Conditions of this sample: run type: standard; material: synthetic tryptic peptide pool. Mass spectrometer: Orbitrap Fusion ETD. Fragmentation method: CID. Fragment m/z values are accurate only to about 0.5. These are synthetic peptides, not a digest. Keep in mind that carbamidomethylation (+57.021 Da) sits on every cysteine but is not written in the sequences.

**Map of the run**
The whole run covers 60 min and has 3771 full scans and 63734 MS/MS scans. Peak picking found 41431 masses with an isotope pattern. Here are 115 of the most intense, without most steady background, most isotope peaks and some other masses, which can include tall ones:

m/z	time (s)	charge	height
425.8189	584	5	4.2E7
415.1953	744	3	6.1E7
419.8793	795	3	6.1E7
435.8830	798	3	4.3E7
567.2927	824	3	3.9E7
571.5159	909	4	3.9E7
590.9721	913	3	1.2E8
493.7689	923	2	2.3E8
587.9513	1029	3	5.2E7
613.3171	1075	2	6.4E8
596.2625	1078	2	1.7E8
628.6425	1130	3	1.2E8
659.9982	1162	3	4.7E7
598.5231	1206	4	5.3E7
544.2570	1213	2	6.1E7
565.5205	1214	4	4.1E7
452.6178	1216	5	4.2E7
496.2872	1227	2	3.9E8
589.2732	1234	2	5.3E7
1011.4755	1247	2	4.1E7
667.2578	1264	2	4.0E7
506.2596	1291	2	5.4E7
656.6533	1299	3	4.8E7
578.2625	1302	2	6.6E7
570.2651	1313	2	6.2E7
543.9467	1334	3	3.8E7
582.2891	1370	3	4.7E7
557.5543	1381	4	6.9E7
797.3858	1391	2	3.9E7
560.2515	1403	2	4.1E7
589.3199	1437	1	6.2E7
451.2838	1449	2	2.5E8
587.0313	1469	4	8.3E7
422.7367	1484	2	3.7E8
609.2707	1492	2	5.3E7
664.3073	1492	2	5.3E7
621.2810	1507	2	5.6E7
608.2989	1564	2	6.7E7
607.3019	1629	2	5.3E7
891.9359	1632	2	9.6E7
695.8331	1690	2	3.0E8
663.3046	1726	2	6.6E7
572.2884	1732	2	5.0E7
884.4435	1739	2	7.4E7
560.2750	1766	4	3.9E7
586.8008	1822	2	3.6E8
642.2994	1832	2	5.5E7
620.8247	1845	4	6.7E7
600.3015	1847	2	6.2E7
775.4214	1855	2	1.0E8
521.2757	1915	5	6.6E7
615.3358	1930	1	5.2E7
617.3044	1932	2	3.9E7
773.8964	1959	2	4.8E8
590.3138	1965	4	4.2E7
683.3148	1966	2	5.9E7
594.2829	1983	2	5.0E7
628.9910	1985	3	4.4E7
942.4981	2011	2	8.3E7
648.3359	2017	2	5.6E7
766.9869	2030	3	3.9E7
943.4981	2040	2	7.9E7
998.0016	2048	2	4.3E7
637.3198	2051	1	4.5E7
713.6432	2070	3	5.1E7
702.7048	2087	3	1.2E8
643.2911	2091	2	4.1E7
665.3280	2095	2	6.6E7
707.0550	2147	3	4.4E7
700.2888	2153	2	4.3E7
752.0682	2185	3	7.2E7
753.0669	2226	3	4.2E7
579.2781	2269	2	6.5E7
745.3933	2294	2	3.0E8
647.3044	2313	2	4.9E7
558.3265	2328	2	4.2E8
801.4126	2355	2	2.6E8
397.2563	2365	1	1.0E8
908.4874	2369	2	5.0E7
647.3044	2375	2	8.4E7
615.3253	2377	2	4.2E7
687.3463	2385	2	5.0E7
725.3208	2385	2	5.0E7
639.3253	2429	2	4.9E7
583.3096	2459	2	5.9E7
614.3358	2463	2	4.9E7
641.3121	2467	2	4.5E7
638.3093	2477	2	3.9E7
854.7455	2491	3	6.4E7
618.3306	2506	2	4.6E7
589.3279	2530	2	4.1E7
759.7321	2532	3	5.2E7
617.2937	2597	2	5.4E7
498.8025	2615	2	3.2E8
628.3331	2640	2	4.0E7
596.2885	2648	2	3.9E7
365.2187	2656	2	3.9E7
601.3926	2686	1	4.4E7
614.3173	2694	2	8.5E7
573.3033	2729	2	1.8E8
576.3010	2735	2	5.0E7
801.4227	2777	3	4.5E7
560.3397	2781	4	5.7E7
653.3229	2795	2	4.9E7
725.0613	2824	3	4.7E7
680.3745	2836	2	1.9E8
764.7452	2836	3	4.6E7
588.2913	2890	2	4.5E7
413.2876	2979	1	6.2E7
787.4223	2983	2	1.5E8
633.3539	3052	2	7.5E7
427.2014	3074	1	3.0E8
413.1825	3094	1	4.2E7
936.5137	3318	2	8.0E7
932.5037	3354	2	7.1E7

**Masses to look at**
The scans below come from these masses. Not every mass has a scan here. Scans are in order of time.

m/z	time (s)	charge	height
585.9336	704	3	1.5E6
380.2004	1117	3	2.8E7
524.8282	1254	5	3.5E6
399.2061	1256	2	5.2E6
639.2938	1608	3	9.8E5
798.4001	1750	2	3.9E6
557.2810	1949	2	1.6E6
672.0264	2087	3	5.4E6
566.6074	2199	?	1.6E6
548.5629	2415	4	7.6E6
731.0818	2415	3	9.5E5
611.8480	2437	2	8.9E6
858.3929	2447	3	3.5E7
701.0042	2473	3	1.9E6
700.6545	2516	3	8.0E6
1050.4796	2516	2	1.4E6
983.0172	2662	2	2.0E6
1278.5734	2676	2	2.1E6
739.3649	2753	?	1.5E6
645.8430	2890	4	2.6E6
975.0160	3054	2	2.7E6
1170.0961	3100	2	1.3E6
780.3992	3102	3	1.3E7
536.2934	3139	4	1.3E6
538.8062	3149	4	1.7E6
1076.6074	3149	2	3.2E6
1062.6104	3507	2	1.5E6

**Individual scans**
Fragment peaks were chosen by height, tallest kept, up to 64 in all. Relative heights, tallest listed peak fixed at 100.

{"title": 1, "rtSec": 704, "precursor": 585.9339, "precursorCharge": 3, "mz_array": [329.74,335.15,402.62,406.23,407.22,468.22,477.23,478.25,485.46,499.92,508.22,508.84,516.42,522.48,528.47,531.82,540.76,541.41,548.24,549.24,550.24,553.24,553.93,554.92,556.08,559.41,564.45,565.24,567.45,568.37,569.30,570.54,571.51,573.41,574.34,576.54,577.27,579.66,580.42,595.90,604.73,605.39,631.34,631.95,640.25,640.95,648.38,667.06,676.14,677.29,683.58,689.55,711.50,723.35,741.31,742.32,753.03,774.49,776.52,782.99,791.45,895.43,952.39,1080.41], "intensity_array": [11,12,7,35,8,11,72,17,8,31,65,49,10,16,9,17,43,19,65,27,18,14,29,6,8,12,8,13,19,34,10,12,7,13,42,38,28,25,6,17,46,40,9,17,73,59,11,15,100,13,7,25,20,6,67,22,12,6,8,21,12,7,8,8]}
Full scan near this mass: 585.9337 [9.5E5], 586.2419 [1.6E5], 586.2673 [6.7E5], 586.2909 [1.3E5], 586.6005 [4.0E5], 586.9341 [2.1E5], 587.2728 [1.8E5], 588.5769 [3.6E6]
Likeliest peptide: GSTAHASEPGGQQAAACR
Certainty: 99%
What each peak is: {"335.15": "y2", "406.23": "y3", "477.23": "y4", "548.24": "y5", "402.62": "y7(2+)", "508.22": "y10(2+)", "741.31": "b8", "895.43": "b10", "952.39": "b11", "1080.41": "b12", "540.76": "b12(2+)", "604.73": "b13(2+)", "640.25": "b14(2+)", "791.45": "b17(2+)", "723.35": "b8-H2O", "595.90": "b13-H2O(2+)", "631.34": "b14-H2O(2+)", "676.14": "b15(2+) or y6", "711.50": "b16(2+) or y14-H2O(2+)", "407.22": "y3 isotope", "478.25": "y4 isotope", "549.24": "y5 isotope", "742.32": "b8 isotope"}

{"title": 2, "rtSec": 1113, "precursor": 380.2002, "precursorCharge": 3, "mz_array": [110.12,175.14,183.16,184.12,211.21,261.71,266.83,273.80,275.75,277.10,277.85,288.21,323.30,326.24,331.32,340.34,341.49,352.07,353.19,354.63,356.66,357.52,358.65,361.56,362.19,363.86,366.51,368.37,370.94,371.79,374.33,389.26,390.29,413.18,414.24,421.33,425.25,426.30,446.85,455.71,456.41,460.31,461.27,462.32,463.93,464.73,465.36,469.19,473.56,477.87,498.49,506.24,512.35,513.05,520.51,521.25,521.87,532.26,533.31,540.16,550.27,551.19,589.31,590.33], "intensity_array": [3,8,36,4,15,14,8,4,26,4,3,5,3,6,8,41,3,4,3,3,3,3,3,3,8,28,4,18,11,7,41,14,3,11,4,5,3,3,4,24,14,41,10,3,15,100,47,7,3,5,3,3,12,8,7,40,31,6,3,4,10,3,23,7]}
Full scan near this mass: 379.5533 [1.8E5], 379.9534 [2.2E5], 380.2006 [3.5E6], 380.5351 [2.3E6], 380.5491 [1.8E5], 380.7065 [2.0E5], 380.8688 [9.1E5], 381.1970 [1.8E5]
Likeliest peptide: PISDHEATLR
Certainty: 50%
Other contenders: PLSDHEATLR (confidence 50%)
What each peak is under the best match: {"175.14": "y1", "288.21": "y2", "389.26": "y3", "460.31": "y4", "589.31": "y5", "363.86": "y6(2+)", "464.73": "y8(2+)", "521.25": "y9(2+)", "211.21": "b2", "413.18": "b4", "550.27": "b5", "275.75": "b5(2+)", "340.34": "b6(2+)", "455.71": "y8-H2O(2+)", "512.35": "y9-H2O(2+)", "532.26": "b5-H2O", "266.83": "b5-H2O(2+)", "331.32": "b6-H2O(2+)", "183.16": "a2", "374.33": "parent-H2O(3+)", "110.12": "Imm-H", "390.29": "y3 isotope", "414.24": "b4 isotope", "461.27": "y4 isotope", "533.31": "b5-H2O isotope", "551.19": "b5 isotope", "590.33": "y5 isotope"}

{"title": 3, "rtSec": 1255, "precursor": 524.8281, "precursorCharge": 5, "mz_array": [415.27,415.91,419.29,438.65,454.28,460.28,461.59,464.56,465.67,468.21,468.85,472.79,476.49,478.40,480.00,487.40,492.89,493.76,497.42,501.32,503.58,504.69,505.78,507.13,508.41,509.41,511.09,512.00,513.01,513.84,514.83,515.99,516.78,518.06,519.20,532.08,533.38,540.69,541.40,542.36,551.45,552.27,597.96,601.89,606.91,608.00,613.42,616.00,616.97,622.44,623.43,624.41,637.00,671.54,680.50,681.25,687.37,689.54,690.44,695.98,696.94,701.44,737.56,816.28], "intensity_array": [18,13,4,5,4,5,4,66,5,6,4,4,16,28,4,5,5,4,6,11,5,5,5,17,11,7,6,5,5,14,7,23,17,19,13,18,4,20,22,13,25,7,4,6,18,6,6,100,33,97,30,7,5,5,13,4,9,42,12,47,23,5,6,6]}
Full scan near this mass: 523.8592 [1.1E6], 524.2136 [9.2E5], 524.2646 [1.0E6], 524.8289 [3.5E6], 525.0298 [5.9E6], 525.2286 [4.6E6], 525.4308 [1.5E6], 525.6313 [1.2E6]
Likeliest peptide: HYKPVCGSDGEFYENHCEVHR
Certainty: 90%
What each peak is: {"476.49": "y7(2+)", "622.44": "y9(2+)", "695.98": "y10(2+)", "464.56": "y10(3+)", "551.45": "b10(2+)", "616.00": "b11(2+)", "689.54": "b12(2+)", "680.50": "b12-H2O(2+)"}

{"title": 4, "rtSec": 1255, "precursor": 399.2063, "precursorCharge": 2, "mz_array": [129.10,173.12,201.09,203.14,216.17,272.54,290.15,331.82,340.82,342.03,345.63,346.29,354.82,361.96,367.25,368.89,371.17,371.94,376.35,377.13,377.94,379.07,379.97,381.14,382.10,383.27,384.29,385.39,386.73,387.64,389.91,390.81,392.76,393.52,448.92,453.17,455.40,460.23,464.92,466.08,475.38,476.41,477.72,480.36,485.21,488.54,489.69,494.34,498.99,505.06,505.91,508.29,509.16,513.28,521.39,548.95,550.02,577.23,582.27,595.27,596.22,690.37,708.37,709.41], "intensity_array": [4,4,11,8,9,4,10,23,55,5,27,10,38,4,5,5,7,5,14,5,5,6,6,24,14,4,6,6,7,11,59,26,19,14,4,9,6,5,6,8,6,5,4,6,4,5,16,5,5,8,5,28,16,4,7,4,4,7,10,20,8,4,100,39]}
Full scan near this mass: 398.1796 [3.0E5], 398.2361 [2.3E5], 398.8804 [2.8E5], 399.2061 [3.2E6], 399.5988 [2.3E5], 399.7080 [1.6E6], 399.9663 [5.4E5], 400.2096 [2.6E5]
Likeliest peptide: SKEYSIA
Certainty: 99%
What each peak is: {"203.14": "y2", "290.15": "y3", "453.17": "y4", "582.27": "y5", "216.17": "b2", "508.29": "b4", "595.27": "b5", "708.37": "b6", "354.82": "b6(2+)", "577.23": "b5-H2O", "690.37": "b6-H2O", "389.91": "parent-H2O(2+)", "596.22": "b5 isotope", "709.41": "b6 isotope"}

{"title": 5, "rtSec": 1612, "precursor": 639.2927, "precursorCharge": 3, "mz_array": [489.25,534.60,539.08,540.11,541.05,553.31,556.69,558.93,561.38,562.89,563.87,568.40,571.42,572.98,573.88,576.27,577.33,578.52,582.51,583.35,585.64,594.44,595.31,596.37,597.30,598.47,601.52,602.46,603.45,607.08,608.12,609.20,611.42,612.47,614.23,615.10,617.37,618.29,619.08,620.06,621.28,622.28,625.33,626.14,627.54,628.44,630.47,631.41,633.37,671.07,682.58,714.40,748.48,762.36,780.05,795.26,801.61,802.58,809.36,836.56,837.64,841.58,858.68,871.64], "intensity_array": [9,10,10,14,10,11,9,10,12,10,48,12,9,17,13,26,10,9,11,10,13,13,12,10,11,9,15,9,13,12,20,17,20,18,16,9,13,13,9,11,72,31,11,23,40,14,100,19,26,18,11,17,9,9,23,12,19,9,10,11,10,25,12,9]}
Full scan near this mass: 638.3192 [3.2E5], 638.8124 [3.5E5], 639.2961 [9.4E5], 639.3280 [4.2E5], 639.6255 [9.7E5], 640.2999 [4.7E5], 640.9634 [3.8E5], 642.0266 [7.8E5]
Likeliest peptide: HQVSDDLSETDISNEAR
Certainty: 30%
What each peak is: {"489.25": "y4", "576.27": "y5", "561.38": "y10(2+)", "714.40": "b13(2+)", "577.33": "y5 isotope"}

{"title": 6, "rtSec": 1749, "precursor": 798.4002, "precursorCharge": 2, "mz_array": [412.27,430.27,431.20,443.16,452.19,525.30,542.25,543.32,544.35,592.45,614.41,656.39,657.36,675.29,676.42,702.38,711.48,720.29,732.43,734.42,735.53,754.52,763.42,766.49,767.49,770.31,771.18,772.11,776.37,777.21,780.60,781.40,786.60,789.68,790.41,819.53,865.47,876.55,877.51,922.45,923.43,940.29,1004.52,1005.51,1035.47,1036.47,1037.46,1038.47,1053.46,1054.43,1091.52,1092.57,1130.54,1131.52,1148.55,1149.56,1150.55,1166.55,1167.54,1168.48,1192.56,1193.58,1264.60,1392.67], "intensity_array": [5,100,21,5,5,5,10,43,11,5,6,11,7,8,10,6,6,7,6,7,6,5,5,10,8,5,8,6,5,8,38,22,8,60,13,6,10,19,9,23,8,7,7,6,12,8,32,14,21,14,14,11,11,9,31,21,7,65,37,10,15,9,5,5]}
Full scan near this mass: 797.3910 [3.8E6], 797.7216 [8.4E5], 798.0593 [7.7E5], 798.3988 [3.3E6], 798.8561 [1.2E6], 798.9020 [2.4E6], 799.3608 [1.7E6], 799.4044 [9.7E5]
Likeliest peptide: SSSAATSQGYILPEGK
Certainty: 99%
What each peak is: {"430.27": "y4", "543.32": "y5", "656.39": "y6", "819.53": "y7", "876.55": "y8", "1004.52": "y9", "1091.52": "y10", "1192.56": "y11", "711.48": "y14(2+)", "720.29": "b8", "777.21": "b9", "940.29": "b10", "1053.46": "b11", "1166.55": "b12", "1392.67": "b14", "412.27": "y4-H2O", "525.30": "y5-H2O", "922.45": "b10-H2O", "1035.47": "b11-H2O", "1148.55": "b12-H2O", "789.68": "parent-H2O(2+)", "431.20": "y4 isotope", "544.35": "y5 isotope", "877.51": "y8 isotope", "923.43": "b10-H2O isotope", "1054.43": "b11 isotope", "1092.57": "y10 isotope", "1167.54": "b12 isotope", "1193.58": "y11 isotope"}

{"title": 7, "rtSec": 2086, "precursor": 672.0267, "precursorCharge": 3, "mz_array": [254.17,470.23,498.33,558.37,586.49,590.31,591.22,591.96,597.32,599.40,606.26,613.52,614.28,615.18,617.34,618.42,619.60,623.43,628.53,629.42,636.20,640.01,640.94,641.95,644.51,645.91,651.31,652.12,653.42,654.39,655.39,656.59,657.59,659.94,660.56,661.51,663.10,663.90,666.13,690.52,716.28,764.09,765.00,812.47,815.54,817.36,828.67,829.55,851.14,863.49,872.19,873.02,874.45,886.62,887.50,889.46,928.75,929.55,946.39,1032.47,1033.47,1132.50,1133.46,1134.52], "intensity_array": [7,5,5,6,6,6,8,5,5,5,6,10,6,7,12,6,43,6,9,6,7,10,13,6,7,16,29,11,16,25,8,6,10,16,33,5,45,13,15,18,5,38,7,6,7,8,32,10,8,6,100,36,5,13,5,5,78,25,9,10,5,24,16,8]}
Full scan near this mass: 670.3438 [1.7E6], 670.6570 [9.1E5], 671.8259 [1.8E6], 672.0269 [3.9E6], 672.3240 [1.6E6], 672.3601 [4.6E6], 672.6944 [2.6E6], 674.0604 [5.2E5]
Likeliest peptide: GTLSEFVVVSGNEVSHKPK
Certainty: 99%
What each peak is: {"498.33": "y9(2+)", "640.94": "y12(2+)", "690.52": "y13(2+)", "764.09": "y14(2+)", "828.67": "y15(2+)", "872.19": "y16(2+)", "928.75": "y17(2+)", "619.60": "y17(3+)", "660.56": "b13(2+)", "254.17": "b3-H2O", "617.34": "b6-H2O", "716.28": "b7-H2O", "651.31": "b13-H2O(2+)", "666.13": "parent-H2O(3+)", "618.42": "b6-H2O isotope"}

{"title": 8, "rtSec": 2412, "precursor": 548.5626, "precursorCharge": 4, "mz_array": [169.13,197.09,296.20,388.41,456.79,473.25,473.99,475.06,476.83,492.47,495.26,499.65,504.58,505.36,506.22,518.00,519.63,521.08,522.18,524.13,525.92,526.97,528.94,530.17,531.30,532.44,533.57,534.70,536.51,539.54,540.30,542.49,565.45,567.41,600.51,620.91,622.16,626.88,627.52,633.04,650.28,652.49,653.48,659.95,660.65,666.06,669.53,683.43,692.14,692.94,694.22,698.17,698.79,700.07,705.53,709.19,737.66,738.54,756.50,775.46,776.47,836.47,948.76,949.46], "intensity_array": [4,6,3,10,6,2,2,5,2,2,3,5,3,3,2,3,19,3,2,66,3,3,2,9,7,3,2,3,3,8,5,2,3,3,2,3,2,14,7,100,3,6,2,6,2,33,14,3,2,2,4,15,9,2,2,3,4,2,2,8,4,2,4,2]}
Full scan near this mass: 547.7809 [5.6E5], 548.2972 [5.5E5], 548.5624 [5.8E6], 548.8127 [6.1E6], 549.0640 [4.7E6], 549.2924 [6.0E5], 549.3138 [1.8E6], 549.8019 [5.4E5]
Likeliest peptide: VPVPTSHSGSLALGLPHLPSPK
Certainty: 99%
What each peak is: {"775.46": "y7", "388.41": "y7(2+)", "530.17": "y10(2+)", "565.45": "y11(2+)", "737.66": "y15(2+)", "633.04": "y19(3+)", "698.17": "y21(3+)", "197.09": "b2", "296.20": "b3", "949.46": "b10", "652.49": "b14(2+)", "626.88": "y19-H2O(3+)", "169.13": "a2", "776.47": "y7 isotope"}

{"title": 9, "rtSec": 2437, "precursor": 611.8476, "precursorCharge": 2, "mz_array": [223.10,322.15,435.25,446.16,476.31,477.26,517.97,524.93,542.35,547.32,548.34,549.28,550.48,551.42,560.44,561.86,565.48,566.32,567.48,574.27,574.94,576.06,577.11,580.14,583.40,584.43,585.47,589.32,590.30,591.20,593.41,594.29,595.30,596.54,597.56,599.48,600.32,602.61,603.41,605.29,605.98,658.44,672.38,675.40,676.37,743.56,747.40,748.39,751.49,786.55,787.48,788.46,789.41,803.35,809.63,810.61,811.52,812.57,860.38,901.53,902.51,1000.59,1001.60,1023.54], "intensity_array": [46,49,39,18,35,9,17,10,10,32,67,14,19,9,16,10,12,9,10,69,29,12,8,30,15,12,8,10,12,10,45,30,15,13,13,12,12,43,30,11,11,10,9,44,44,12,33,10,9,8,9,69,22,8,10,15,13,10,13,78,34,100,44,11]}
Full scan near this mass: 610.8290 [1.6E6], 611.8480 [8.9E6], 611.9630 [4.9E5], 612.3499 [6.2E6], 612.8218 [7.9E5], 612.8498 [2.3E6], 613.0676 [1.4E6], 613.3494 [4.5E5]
Likeliest peptide: AKYLAQIIVM(ox)G
Certainty: 99%
What each peak is: {"223.10": "y2", "322.15": "y3", "435.25": "y4", "548.34": "y5", "676.37": "y6", "747.40": "y7", "860.38": "y8", "1023.54": "y9", "476.31": "b4", "547.32": "b5", "675.40": "b6", "788.46": "b7", "901.53": "b8", "1000.59": "b9", "602.61": "parent-H2O(2+)", "477.26": "b4 isotope", "549.28": "y5 isotope", "748.39": "y7 isotope", "789.41": "b7 isotope", "902.51": "b8 isotope", "1001.60": "b9 isotope"}

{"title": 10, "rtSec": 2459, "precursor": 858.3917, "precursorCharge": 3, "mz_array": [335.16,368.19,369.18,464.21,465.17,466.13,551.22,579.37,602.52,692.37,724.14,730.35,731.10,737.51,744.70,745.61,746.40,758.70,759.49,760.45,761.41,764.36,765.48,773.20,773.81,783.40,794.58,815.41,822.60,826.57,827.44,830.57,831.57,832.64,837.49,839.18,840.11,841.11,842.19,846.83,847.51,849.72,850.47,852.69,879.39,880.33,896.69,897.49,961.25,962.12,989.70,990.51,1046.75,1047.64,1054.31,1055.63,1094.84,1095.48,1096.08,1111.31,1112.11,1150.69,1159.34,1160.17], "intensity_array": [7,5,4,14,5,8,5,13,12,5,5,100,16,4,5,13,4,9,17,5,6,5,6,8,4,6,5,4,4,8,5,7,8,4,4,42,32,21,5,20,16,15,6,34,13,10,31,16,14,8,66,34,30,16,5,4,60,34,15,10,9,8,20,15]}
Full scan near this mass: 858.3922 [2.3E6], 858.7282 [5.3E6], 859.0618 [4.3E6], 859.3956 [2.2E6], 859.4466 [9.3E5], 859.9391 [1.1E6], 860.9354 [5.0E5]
Likeliest peptide: QQEPLGEDCPSELREIIDECR
Certainty: 99%
What each peak is: {"335.16": "y2", "464.21": "y3", "579.37": "y4", "692.37": "y5", "602.52": "y9(2+)", "839.18": "y13(2+)", "896.69": "y14(2+)", "961.25": "y15(2+)", "989.70": "y16(2+)", "1094.84": "y18(2+)", "730.35": "y18(3+)", "1159.34": "y19(2+)", "1055.63": "b18(2+)", "368.19": "b3-H2O", "466.13": "b4-NH3", "764.36": "b7-H2O", "765.48": "b7-NH3", "879.39": "b8-H2O", "1111.31": "b19-H2O(2+)", "852.69": "parent-H2O(3+)", "465.17": "y3 isotope"}

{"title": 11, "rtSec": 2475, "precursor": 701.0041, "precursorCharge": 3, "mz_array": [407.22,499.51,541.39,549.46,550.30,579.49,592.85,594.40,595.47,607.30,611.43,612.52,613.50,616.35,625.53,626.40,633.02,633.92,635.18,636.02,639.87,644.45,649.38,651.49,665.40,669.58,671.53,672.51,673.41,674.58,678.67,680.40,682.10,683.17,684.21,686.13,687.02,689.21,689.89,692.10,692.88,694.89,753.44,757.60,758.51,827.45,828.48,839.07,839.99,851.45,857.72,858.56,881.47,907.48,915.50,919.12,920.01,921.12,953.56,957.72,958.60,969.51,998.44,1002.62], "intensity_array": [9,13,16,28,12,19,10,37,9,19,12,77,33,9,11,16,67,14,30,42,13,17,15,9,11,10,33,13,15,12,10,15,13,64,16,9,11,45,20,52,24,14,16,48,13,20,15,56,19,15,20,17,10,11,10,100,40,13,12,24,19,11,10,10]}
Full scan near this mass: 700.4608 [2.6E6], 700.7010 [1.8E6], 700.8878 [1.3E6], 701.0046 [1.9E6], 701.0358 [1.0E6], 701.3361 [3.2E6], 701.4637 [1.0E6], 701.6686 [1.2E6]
Likeliest peptide: YTCYTAAICGLPVHATFR
Certainty: 99%
What each peak is: {"827.45": "y7", "499.51": "y9(2+)", "579.49": "y10(2+)", "636.02": "y11(2+)", "671.53": "y12(2+)", "757.60": "y14(2+)", "839.07": "y15(2+)", "919.12": "y16(2+)", "969.51": "y17(2+)", "689.21": "b5"}

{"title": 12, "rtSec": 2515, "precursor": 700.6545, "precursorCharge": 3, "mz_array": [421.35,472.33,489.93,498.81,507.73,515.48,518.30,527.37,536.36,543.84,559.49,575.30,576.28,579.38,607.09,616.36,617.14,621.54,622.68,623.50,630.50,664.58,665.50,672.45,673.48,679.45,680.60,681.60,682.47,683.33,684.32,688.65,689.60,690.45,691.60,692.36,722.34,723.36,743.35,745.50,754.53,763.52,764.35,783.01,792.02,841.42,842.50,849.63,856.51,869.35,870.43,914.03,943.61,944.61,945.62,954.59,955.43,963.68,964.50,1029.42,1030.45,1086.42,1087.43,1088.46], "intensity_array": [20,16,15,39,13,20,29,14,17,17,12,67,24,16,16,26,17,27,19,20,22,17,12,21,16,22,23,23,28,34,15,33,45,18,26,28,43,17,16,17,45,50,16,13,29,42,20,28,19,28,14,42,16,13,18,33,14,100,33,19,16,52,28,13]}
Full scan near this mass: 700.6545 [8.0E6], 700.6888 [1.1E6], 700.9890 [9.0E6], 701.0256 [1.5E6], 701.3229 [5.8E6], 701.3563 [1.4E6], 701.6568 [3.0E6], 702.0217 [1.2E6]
Likeliest peptide: HSGSSSSLLSAGCFFGDEVR
Certainty: 99%
What each peak is: {"518.30": "y4", "575.30": "y5", "722.34": "y6", "869.35": "y7", "1029.42": "y8", "1086.42": "y9", "543.84": "y9(2+)", "579.38": "y10(2+)", "679.45": "y12(2+)", "743.35": "b8", "856.51": "b9", "472.33": "b10(2+)", "507.73": "b11(2+)", "536.36": "b12(2+)", "616.36": "b13(2+)", "689.60": "b14(2+)", "763.52": "b15(2+)", "792.02": "b16(2+)", "849.63": "b17(2+)", "914.03": "b18(2+)", "963.68": "b19(2+)", "498.81": "b11-H2O(2+)", "527.37": "b12-H2O(2+)", "754.53": "b15-H2O(2+)", "783.01": "b16-H2O(2+)", "954.59": "b19-H2O(2+)", "576.28": "y5 isotope", "723.36": "y6 isotope", "870.43": "y7 isotope", "1030.45": "y8 isotope", "1087.43": "y9 isotope"}

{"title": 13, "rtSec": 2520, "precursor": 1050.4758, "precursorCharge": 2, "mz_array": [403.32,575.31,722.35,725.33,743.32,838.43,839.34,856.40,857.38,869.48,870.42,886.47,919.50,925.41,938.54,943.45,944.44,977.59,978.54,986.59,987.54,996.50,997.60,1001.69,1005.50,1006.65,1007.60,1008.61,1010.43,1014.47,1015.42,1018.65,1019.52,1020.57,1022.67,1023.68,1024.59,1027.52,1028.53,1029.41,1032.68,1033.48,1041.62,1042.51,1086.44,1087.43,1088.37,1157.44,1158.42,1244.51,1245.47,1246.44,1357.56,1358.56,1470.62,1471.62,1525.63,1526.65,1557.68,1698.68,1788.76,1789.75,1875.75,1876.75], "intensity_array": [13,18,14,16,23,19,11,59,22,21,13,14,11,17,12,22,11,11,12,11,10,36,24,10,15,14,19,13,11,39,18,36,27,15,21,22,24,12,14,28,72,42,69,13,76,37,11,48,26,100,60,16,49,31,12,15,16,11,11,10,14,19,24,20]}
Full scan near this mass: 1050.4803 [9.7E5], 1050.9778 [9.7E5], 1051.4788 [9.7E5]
The same neutral mass as scan 12, in a different charge state and at about the same time. Shared peaks include that scan's b8, b9, y5, y6, y7, y8 and y9.
Likeliest peptide: HSGSSSSLLSAGCFFGDEVR
Certainty: 99%
What each peak is: {"403.32": "y3", "575.31": "y5", "722.35": "y6", "869.48": "y7", "1029.41": "y8", "1086.44": "y9", "1157.44": "y10", "1244.51": "y11", "1357.56": "y12", "1470.62": "y13", "1557.68": "y14", "1875.75": "y18", "938.54": "y18(2+)", "743.32": "b8", "856.40": "b9", "943.45": "b10", "1014.47": "b11", "1525.63": "b15", "725.33": "b8-H2O", "838.43": "b9-H2O", "925.41": "b10-H2O", "996.50": "b11-H2O", "1041.62": "parent-H2O(2+)", "839.34": "b9-H2O isotope", "857.38": "b9 isotope", "870.42": "y7 isotope", "944.44": "b10 isotope", "997.60": "b11-H2O isotope", "1015.42": "b11 isotope", "1087.43": "y9 isotope", "1158.42": "y10 isotope", "1245.47": "y11 isotope", "1358.56": "y12 isotope", "1526.65": "b15 isotope", "1876.75": "y18 isotope"}

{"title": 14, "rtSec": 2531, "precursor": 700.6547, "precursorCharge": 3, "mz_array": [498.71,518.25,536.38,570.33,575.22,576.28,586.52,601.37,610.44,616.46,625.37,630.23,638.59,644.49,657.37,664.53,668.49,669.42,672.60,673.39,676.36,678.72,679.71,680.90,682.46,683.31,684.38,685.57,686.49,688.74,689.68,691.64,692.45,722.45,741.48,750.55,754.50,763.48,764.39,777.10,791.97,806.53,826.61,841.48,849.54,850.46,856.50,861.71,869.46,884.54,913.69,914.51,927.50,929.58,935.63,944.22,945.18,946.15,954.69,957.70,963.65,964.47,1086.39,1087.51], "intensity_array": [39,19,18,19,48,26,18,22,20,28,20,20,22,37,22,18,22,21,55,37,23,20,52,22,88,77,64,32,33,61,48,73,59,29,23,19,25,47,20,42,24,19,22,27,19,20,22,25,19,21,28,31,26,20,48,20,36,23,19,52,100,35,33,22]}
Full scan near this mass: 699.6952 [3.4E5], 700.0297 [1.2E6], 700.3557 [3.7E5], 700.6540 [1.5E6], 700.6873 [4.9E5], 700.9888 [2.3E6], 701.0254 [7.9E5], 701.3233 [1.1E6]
Same precursor as scan 12 and at about the same time. Shared peaks include that scan's b17(2+), b19(2+), y4, y5, y6, y7, y9 and y12(2+).
Likeliest peptide: HSGSSSSLLSAGCFFGDEVR
Certainty: 99%
What each peak is: {"518.25": "y4", "575.22": "y5", "722.45": "y6", "869.46": "y7", "1086.39": "y9", "679.71": "y12(2+)", "630.23": "b7", "856.50": "b9", "536.38": "b12(2+)", "616.46": "b13(2+)", "763.48": "b15(2+)", "791.97": "b16(2+)", "849.54": "b17(2+)", "963.65": "b19(2+)", "1087.51": "y9 isotope"}

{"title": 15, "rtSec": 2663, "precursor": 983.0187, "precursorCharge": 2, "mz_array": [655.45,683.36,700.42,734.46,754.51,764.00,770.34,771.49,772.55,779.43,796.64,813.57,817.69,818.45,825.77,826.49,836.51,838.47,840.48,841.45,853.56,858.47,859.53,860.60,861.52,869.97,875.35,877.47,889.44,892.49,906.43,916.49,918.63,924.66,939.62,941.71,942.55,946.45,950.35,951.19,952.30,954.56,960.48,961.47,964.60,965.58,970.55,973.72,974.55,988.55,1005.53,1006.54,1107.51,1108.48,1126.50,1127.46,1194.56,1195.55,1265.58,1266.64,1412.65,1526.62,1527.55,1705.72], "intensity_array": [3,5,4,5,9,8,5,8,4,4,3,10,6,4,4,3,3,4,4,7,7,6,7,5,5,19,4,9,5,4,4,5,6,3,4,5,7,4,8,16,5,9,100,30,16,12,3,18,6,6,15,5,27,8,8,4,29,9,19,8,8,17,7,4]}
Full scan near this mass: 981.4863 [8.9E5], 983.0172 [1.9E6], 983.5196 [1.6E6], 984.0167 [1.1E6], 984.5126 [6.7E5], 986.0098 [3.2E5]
Likeliest peptide: LILVNM(ox)ASFPECTAAAIK
Certainty: 99%
What each peak is: {"734.46": "y7", "960.48": "y9", "1107.51": "y10", "1194.56": "y11", "1265.58": "y12", "1412.65": "y13", "1526.62": "y14", "764.00": "y14(2+)", "813.57": "y15(2+)", "869.97": "y16(2+)", "700.42": "b6", "771.49": "b7", "858.47": "b8", "1005.53": "b9", "1705.72": "b16", "942.55": "y9-H2O", "683.36": "b6-NH3", "754.51": "b7-NH3", "840.48": "b8-H2O", "841.45": "b8-NH3", "988.55": "b9-NH3", "772.55": "b7 isotope", "961.47": "y9 isotope", "1006.54": "b9 isotope", "1108.48": "y10 isotope", "1195.55": "y11 isotope", "1266.64": "y12 isotope", "1527.55": "y14 isotope"}

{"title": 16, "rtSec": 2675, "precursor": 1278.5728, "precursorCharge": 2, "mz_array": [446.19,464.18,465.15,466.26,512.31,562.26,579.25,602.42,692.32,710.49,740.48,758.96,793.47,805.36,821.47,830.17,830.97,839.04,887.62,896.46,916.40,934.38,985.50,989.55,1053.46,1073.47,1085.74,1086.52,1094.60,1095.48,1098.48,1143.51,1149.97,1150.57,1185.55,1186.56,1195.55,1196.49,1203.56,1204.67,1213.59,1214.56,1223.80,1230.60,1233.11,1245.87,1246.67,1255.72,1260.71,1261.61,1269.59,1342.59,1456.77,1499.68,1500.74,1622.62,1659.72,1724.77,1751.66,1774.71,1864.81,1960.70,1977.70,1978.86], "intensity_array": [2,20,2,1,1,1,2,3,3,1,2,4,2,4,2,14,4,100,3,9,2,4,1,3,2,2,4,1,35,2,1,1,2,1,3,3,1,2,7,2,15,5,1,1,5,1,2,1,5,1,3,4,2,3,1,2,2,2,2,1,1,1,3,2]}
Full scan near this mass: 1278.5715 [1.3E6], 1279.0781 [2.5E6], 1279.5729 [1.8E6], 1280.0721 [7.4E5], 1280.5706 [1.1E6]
Against scan 10, this peptide measures about 17.02 Da lighter. The peaks in common include scan 10's y3, y5, y13(2+), y14(2+) and y18(2+).
Likeliest peptide: (pyro)-QQEPLGEDCPSELREIIDECR
Certainty: 99%
What each peak is: {"464.18": "y3", "692.32": "y5", "805.36": "y6", "934.38": "y7", "1203.56": "y9", "758.96": "y12(2+)", "839.04": "y13(2+)", "896.46": "y14(2+)", "1094.60": "y18(2+)", "1751.66": "b15", "1864.81": "b16", "1185.55": "y9-H2O", "1499.68": "y12-NH3", "830.17": "y13-H2O(2+)", "1196.49": "a11", "1269.59": "parent-H2O(2+)", "465.15": "y3 isotope", "1204.67": "y9 isotope", "1500.74": "y12-NH3 isotope"}

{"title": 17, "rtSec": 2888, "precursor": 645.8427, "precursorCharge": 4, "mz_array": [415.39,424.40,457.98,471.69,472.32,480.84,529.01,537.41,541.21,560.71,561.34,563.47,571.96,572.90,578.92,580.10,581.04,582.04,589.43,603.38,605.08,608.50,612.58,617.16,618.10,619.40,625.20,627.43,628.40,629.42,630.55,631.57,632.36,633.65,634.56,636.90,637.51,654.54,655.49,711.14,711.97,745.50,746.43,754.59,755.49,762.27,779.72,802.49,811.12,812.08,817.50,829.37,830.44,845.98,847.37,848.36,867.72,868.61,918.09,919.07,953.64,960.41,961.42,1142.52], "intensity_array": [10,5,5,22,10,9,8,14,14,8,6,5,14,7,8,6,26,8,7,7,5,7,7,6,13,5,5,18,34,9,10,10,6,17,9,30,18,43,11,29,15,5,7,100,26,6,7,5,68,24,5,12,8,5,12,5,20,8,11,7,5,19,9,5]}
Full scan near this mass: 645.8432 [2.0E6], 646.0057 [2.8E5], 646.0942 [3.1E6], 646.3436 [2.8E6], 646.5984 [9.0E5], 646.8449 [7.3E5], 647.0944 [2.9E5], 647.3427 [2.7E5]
Likeliest peptide: FPSQSQATLLSIFSQEYQKHIK
Certainty: 99%
What each peak is: {"654.54": "y10(2+)", "811.12": "y13(2+)", "541.21": "y13(3+)", "867.72": "y14(2+)", "578.92": "y14(3+)", "918.09": "y15(2+)", "953.64": "y16(2+)", "746.43": "b7", "847.37": "b8", "960.41": "b9", "637.51": "b12(2+)", "829.37": "b8-H2O", "628.40": "b12-H2O(2+)", "537.41": "y8(2+) or b10(2+)", "581.04": "b11(2+) or y9(2+)", "711.14": "y11(2+) or b13(2+)", "754.59": "y12(2+) or b14(2+)", "830.44": "b8-H2O isotope", "848.36": "b8 isotope", "961.42": "b9 isotope"}

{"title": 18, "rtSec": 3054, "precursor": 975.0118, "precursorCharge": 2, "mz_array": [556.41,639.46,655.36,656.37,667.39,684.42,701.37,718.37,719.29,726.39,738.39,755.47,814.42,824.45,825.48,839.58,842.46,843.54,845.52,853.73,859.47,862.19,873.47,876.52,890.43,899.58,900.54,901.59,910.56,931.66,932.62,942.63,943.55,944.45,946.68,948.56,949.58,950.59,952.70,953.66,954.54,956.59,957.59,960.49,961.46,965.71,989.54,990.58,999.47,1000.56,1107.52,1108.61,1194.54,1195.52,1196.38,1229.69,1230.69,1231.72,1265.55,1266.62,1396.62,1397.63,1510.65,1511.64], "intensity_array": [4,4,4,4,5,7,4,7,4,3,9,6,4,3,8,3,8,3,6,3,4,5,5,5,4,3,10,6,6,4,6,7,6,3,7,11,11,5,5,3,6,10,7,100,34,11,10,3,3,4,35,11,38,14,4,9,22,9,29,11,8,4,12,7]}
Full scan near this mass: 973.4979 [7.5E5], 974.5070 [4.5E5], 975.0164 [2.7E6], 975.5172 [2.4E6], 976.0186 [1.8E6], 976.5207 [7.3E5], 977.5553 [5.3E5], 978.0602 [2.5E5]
Compared with scan 15, this peptide measures about 16.01 Da lighter. Recurring here: that scan's y9, y10, y11 and y12. Moved by the same mass: scan 15's b6 to 684.42, b7 to 755.47, b8 to 842.46, b9 to 989.54, y13 to 1396.62.
Likeliest peptide: LILVNMASFPECTAAAIK
Certainty: 90%
What each peak is: {"960.49": "y9", "1107.52": "y10", "1194.54": "y11", "1265.55": "y12", "1396.62": "y13", "1510.65": "y14", "684.42": "b6", "755.47": "b7", "842.46": "b8", "989.54": "b9", "556.41": "y6-H2O", "667.39": "b6-NH3", "738.39": "b7-NH3", "824.45": "b8-H2O", "825.48": "b8-NH3", "814.42": "a8", "843.54": "b8 isotope", "961.46": "y9 isotope", "990.58": "b9 isotope", "1108.61": "y10 isotope", "1195.52": "y11 isotope", "1266.62": "y12 isotope", "1397.63": "y13 isotope", "1511.64": "y14 isotope"}

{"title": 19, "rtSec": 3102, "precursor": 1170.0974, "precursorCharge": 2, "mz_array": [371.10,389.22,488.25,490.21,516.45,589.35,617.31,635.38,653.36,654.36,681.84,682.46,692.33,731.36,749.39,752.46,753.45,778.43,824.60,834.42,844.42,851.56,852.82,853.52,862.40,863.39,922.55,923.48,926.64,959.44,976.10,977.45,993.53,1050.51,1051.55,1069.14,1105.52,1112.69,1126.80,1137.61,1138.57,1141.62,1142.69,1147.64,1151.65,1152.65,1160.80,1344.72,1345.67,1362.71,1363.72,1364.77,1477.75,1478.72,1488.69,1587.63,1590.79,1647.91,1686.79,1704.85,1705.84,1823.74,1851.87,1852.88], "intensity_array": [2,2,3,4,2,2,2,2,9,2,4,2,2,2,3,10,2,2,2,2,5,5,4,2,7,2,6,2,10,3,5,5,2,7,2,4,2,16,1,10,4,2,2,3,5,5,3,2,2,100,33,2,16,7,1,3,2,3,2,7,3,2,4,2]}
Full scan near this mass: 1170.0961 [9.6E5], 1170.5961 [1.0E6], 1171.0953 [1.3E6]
Likeliest peptide: DSWVFGGIDPQSGAAVVHEIVR
Certainty: 99%
What each peak is: {"653.36": "y5", "752.46": "y6", "851.56": "y7", "922.55": "y8", "993.53": "y9", "1050.51": "y10", "1137.61": "y11", "1362.71": "y13", "681.84": "y13(2+)", "1477.75": "y14", "1590.79": "y15", "1647.91": "y16", "824.60": "y16(2+)", "1704.85": "y17", "1851.87": "y18", "926.64": "y18(2+)", "976.10": "y19(2+)", "1069.14": "y20(2+)", "1112.69": "y21(2+)", "389.22": "b3", "488.25": "b4", "692.33": "b6", "749.39": "b7", "862.40": "b8", "977.45": "b9", "1488.69": "b15", "1587.63": "b16", "1686.79": "b17", "1823.74": "b18", "1344.72": "y13-H2O", "1345.67": "y13-NH3", "371.10": "b3-H2O", "617.31": "b5-H2O", "731.36": "b7-H2O", "844.42": "b8-H2O", "959.44": "b9-H2O", "654.36": "y5 isotope", "753.45": "y6 isotope", "863.39": "b8 isotope", "923.48": "y8 isotope", "1051.55": "y10 isotope", "1138.57": "y11 isotope", "1363.72": "y13 isotope", "1478.72": "y14 isotope", "1705.84": "y17 isotope", "1852.88": "y18 isotope"}

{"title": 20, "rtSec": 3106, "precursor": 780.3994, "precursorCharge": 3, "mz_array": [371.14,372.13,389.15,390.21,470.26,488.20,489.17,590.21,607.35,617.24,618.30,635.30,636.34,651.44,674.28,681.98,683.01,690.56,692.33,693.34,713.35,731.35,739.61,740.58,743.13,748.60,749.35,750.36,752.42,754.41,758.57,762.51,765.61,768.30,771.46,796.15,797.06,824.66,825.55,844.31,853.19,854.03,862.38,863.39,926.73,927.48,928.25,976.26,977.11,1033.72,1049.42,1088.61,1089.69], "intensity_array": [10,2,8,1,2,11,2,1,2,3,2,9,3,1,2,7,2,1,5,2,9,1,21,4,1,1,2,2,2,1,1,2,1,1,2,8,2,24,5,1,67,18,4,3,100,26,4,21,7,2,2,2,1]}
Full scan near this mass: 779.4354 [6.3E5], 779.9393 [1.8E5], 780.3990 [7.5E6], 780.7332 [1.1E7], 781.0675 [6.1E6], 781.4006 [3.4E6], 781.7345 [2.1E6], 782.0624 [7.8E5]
The same neutral mass as scan 19, in a different charge state and at about the same time. The peaks in common include scan 19's b6, b7, b8, y6, y13(2+), y16(2+), y18(2+) and y19(2+).
Likeliest peptide: DSWVFGGIDPQSGAAVVHEIVR
Certainty: 90%
What each peak is: {"752.42": "y6", "681.98": "y13(2+)", "739.61": "y14(2+)", "796.15": "y15(2+)", "824.66": "y16(2+)", "853.19": "y17(2+)", "926.73": "y18(2+)", "976.26": "y19(2+)", "713.35": "y20(3+)", "389.15": "b3", "488.20": "b4", "635.30": "b5", "692.33": "b6", "749.35": "b7", "862.38": "b8", "371.14": "b3-H2O", "617.24": "b5-H2O", "372.13": "b3-H2O isotope", "390.21": "b3 isotope", "489.17": "b4 isotope", "618.30": "b5-H2O isotope", "693.34": "b6 isotope", "863.39": "b8 isotope"}

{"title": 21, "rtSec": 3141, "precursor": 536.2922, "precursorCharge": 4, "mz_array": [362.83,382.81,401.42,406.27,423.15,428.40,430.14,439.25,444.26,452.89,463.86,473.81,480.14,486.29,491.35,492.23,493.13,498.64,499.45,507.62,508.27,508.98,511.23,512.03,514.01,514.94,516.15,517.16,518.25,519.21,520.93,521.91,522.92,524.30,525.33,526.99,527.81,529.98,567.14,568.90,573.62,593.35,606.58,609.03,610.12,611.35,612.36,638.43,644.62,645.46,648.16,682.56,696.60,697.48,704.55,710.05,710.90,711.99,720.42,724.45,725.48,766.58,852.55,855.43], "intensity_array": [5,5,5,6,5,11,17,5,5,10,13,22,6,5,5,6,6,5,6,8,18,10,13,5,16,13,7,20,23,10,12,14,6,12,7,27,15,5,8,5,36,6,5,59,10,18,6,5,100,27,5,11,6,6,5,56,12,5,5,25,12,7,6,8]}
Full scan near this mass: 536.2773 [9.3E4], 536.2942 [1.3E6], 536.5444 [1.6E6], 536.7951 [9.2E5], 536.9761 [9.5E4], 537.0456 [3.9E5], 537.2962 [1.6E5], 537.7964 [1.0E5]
Likeliest peptide: PLDITALMAAIQHGHEAVVR
Certainty: 99%
What each peak is: {"444.26": "y4", "452.89": "y8(2+)", "573.62": "y10(2+)", "609.03": "y11(2+)", "644.62": "y12(2+)", "430.14": "y12(3+)", "710.05": "y13(2+)", "473.81": "y13(3+)", "766.58": "y14(2+)", "852.55": "y16(2+)", "682.56": "y19(3+)", "439.25": "b4", "611.35": "b6", "724.45": "b7", "855.43": "b8", "593.35": "b6-H2O", "612.36": "b6 isotope", "725.48": "b7 isotope"}

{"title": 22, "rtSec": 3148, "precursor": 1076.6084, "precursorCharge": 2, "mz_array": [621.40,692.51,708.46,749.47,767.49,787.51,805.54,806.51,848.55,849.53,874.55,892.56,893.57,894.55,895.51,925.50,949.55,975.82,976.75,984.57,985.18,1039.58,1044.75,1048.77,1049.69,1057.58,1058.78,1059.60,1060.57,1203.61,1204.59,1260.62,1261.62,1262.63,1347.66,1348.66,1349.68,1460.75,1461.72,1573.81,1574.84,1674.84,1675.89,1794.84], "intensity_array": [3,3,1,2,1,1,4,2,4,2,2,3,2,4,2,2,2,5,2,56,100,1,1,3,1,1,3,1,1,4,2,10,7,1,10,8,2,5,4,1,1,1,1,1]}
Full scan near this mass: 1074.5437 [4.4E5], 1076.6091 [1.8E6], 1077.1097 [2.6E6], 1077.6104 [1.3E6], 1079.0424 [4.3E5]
Likeliest peptide: APPLVTLLSGEPEVQYVALR
Certainty: 90%
What each peak is: {"621.40": "y5", "749.47": "y6", "848.55": "y7", "1203.61": "y10", "1260.62": "y11", "1347.66": "y12", "1460.75": "y13", "692.51": "b7", "805.54": "b8", "892.56": "b9", "949.55": "b10", "787.51": "b8-H2O", "874.55": "b9-H2O", "806.51": "b8 isotope", "849.53": "y7 isotope", "893.57": "b9 isotope", "1204.59": "y10 isotope", "1261.62": "y11 isotope", "1348.66": "y12 isotope", "1461.72": "y13 isotope"}

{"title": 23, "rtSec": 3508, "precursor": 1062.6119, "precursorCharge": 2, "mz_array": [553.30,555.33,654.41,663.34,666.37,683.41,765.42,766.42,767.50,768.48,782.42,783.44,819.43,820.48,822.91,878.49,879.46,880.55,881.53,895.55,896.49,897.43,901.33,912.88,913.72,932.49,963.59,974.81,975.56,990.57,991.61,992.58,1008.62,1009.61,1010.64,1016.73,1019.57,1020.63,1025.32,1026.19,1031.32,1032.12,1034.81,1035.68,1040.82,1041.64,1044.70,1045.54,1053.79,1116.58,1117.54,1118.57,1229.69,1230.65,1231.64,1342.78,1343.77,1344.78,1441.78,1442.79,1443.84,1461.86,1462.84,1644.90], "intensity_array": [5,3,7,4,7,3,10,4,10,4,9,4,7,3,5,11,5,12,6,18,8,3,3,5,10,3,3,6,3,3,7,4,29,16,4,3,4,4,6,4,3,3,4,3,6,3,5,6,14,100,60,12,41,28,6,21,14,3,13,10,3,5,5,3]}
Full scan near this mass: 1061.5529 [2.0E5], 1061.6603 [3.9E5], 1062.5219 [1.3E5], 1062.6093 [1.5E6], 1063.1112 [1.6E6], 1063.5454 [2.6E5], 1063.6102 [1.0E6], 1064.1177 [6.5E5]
Likeliest peptide: QALQEIVILPSLRPELFTG
Certainty: 99%
What each peak is: {"663.34": "y6", "819.43": "y7", "932.49": "y8", "1019.57": "y9", "1116.58": "y10", "1229.69": "y11", "1342.78": "y12", "1441.78": "y13", "683.41": "b6", "782.42": "b7", "895.55": "b8", "1008.62": "b9", "1461.86": "b13", "553.30": "b5-NH3", "666.37": "b6-NH3", "765.42": "b7-NH3", "878.49": "b8-NH3", "990.57": "b9-H2O", "991.61": "b9-NH3", "1053.79": "parent-H2O(2+)", "766.42": "b7-NH3 isotope", "783.44": "b7 isotope", "820.48": "y7 isotope", "879.46": "b8-NH3 isotope", "896.49": "b8 isotope", "992.58": "b9-NH3 isotope", "1009.61": "b9 isotope", "1117.54": "y10 isotope", "1230.65": "y11 isotope", "1343.77": "y12 isotope", "1442.79": "y13 isotope", "1462.84": "b13 isotope"}

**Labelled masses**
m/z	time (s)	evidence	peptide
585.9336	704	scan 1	GSTAHASEPGGQQAAACR
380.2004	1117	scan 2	PISDHEATLR (I or L uncertain)
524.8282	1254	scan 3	HYKPVCGSDGEFYENHCEVHR
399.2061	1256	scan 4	SKEYSIA
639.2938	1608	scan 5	HQVSDDLSETDISNEAR (only a guess)
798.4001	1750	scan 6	SSSAATSQGYILPEGK
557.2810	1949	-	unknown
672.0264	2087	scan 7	GTLSEFVVVSGNEVSHKPK
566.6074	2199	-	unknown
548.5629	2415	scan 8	VPVPTSHSGSLALGLPHLPSPK
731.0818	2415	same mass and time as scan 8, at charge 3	VPVPTSHSGSLALGLPHLPSPK
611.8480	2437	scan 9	AKYLAQIIVM(ox)G
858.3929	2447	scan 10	QQEPLGEDCPSELREIIDECR
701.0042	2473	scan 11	YTCYTAAICGLPVHATFR
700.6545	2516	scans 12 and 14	HSGSSSSLLSAGCFFGDEVR
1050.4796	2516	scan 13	HSGSSSSLLSAGCFFGDEVR
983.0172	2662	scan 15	LILVNM(ox)ASFPECTAAAIK
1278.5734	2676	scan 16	(pyro)-QQEPLGEDCPSELREIIDECR
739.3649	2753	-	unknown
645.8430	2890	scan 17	FPSQSQATLLSIFSQEYQKHIK
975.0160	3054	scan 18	LILVNMASFPECTAAAIK
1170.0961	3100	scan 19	DSWVFGGIDPQSGAAVVHEIVR
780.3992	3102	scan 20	DSWVFGGIDPQSGAAVVHEIVR
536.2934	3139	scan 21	PLDITALMAAIQHGHEAVVR
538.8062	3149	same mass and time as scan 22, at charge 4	APPLVTLLSGEPEVQYVALR
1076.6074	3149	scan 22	APPLVTLLSGEPEVQYVALR
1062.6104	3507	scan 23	QALQEIVILPSLRPELFTG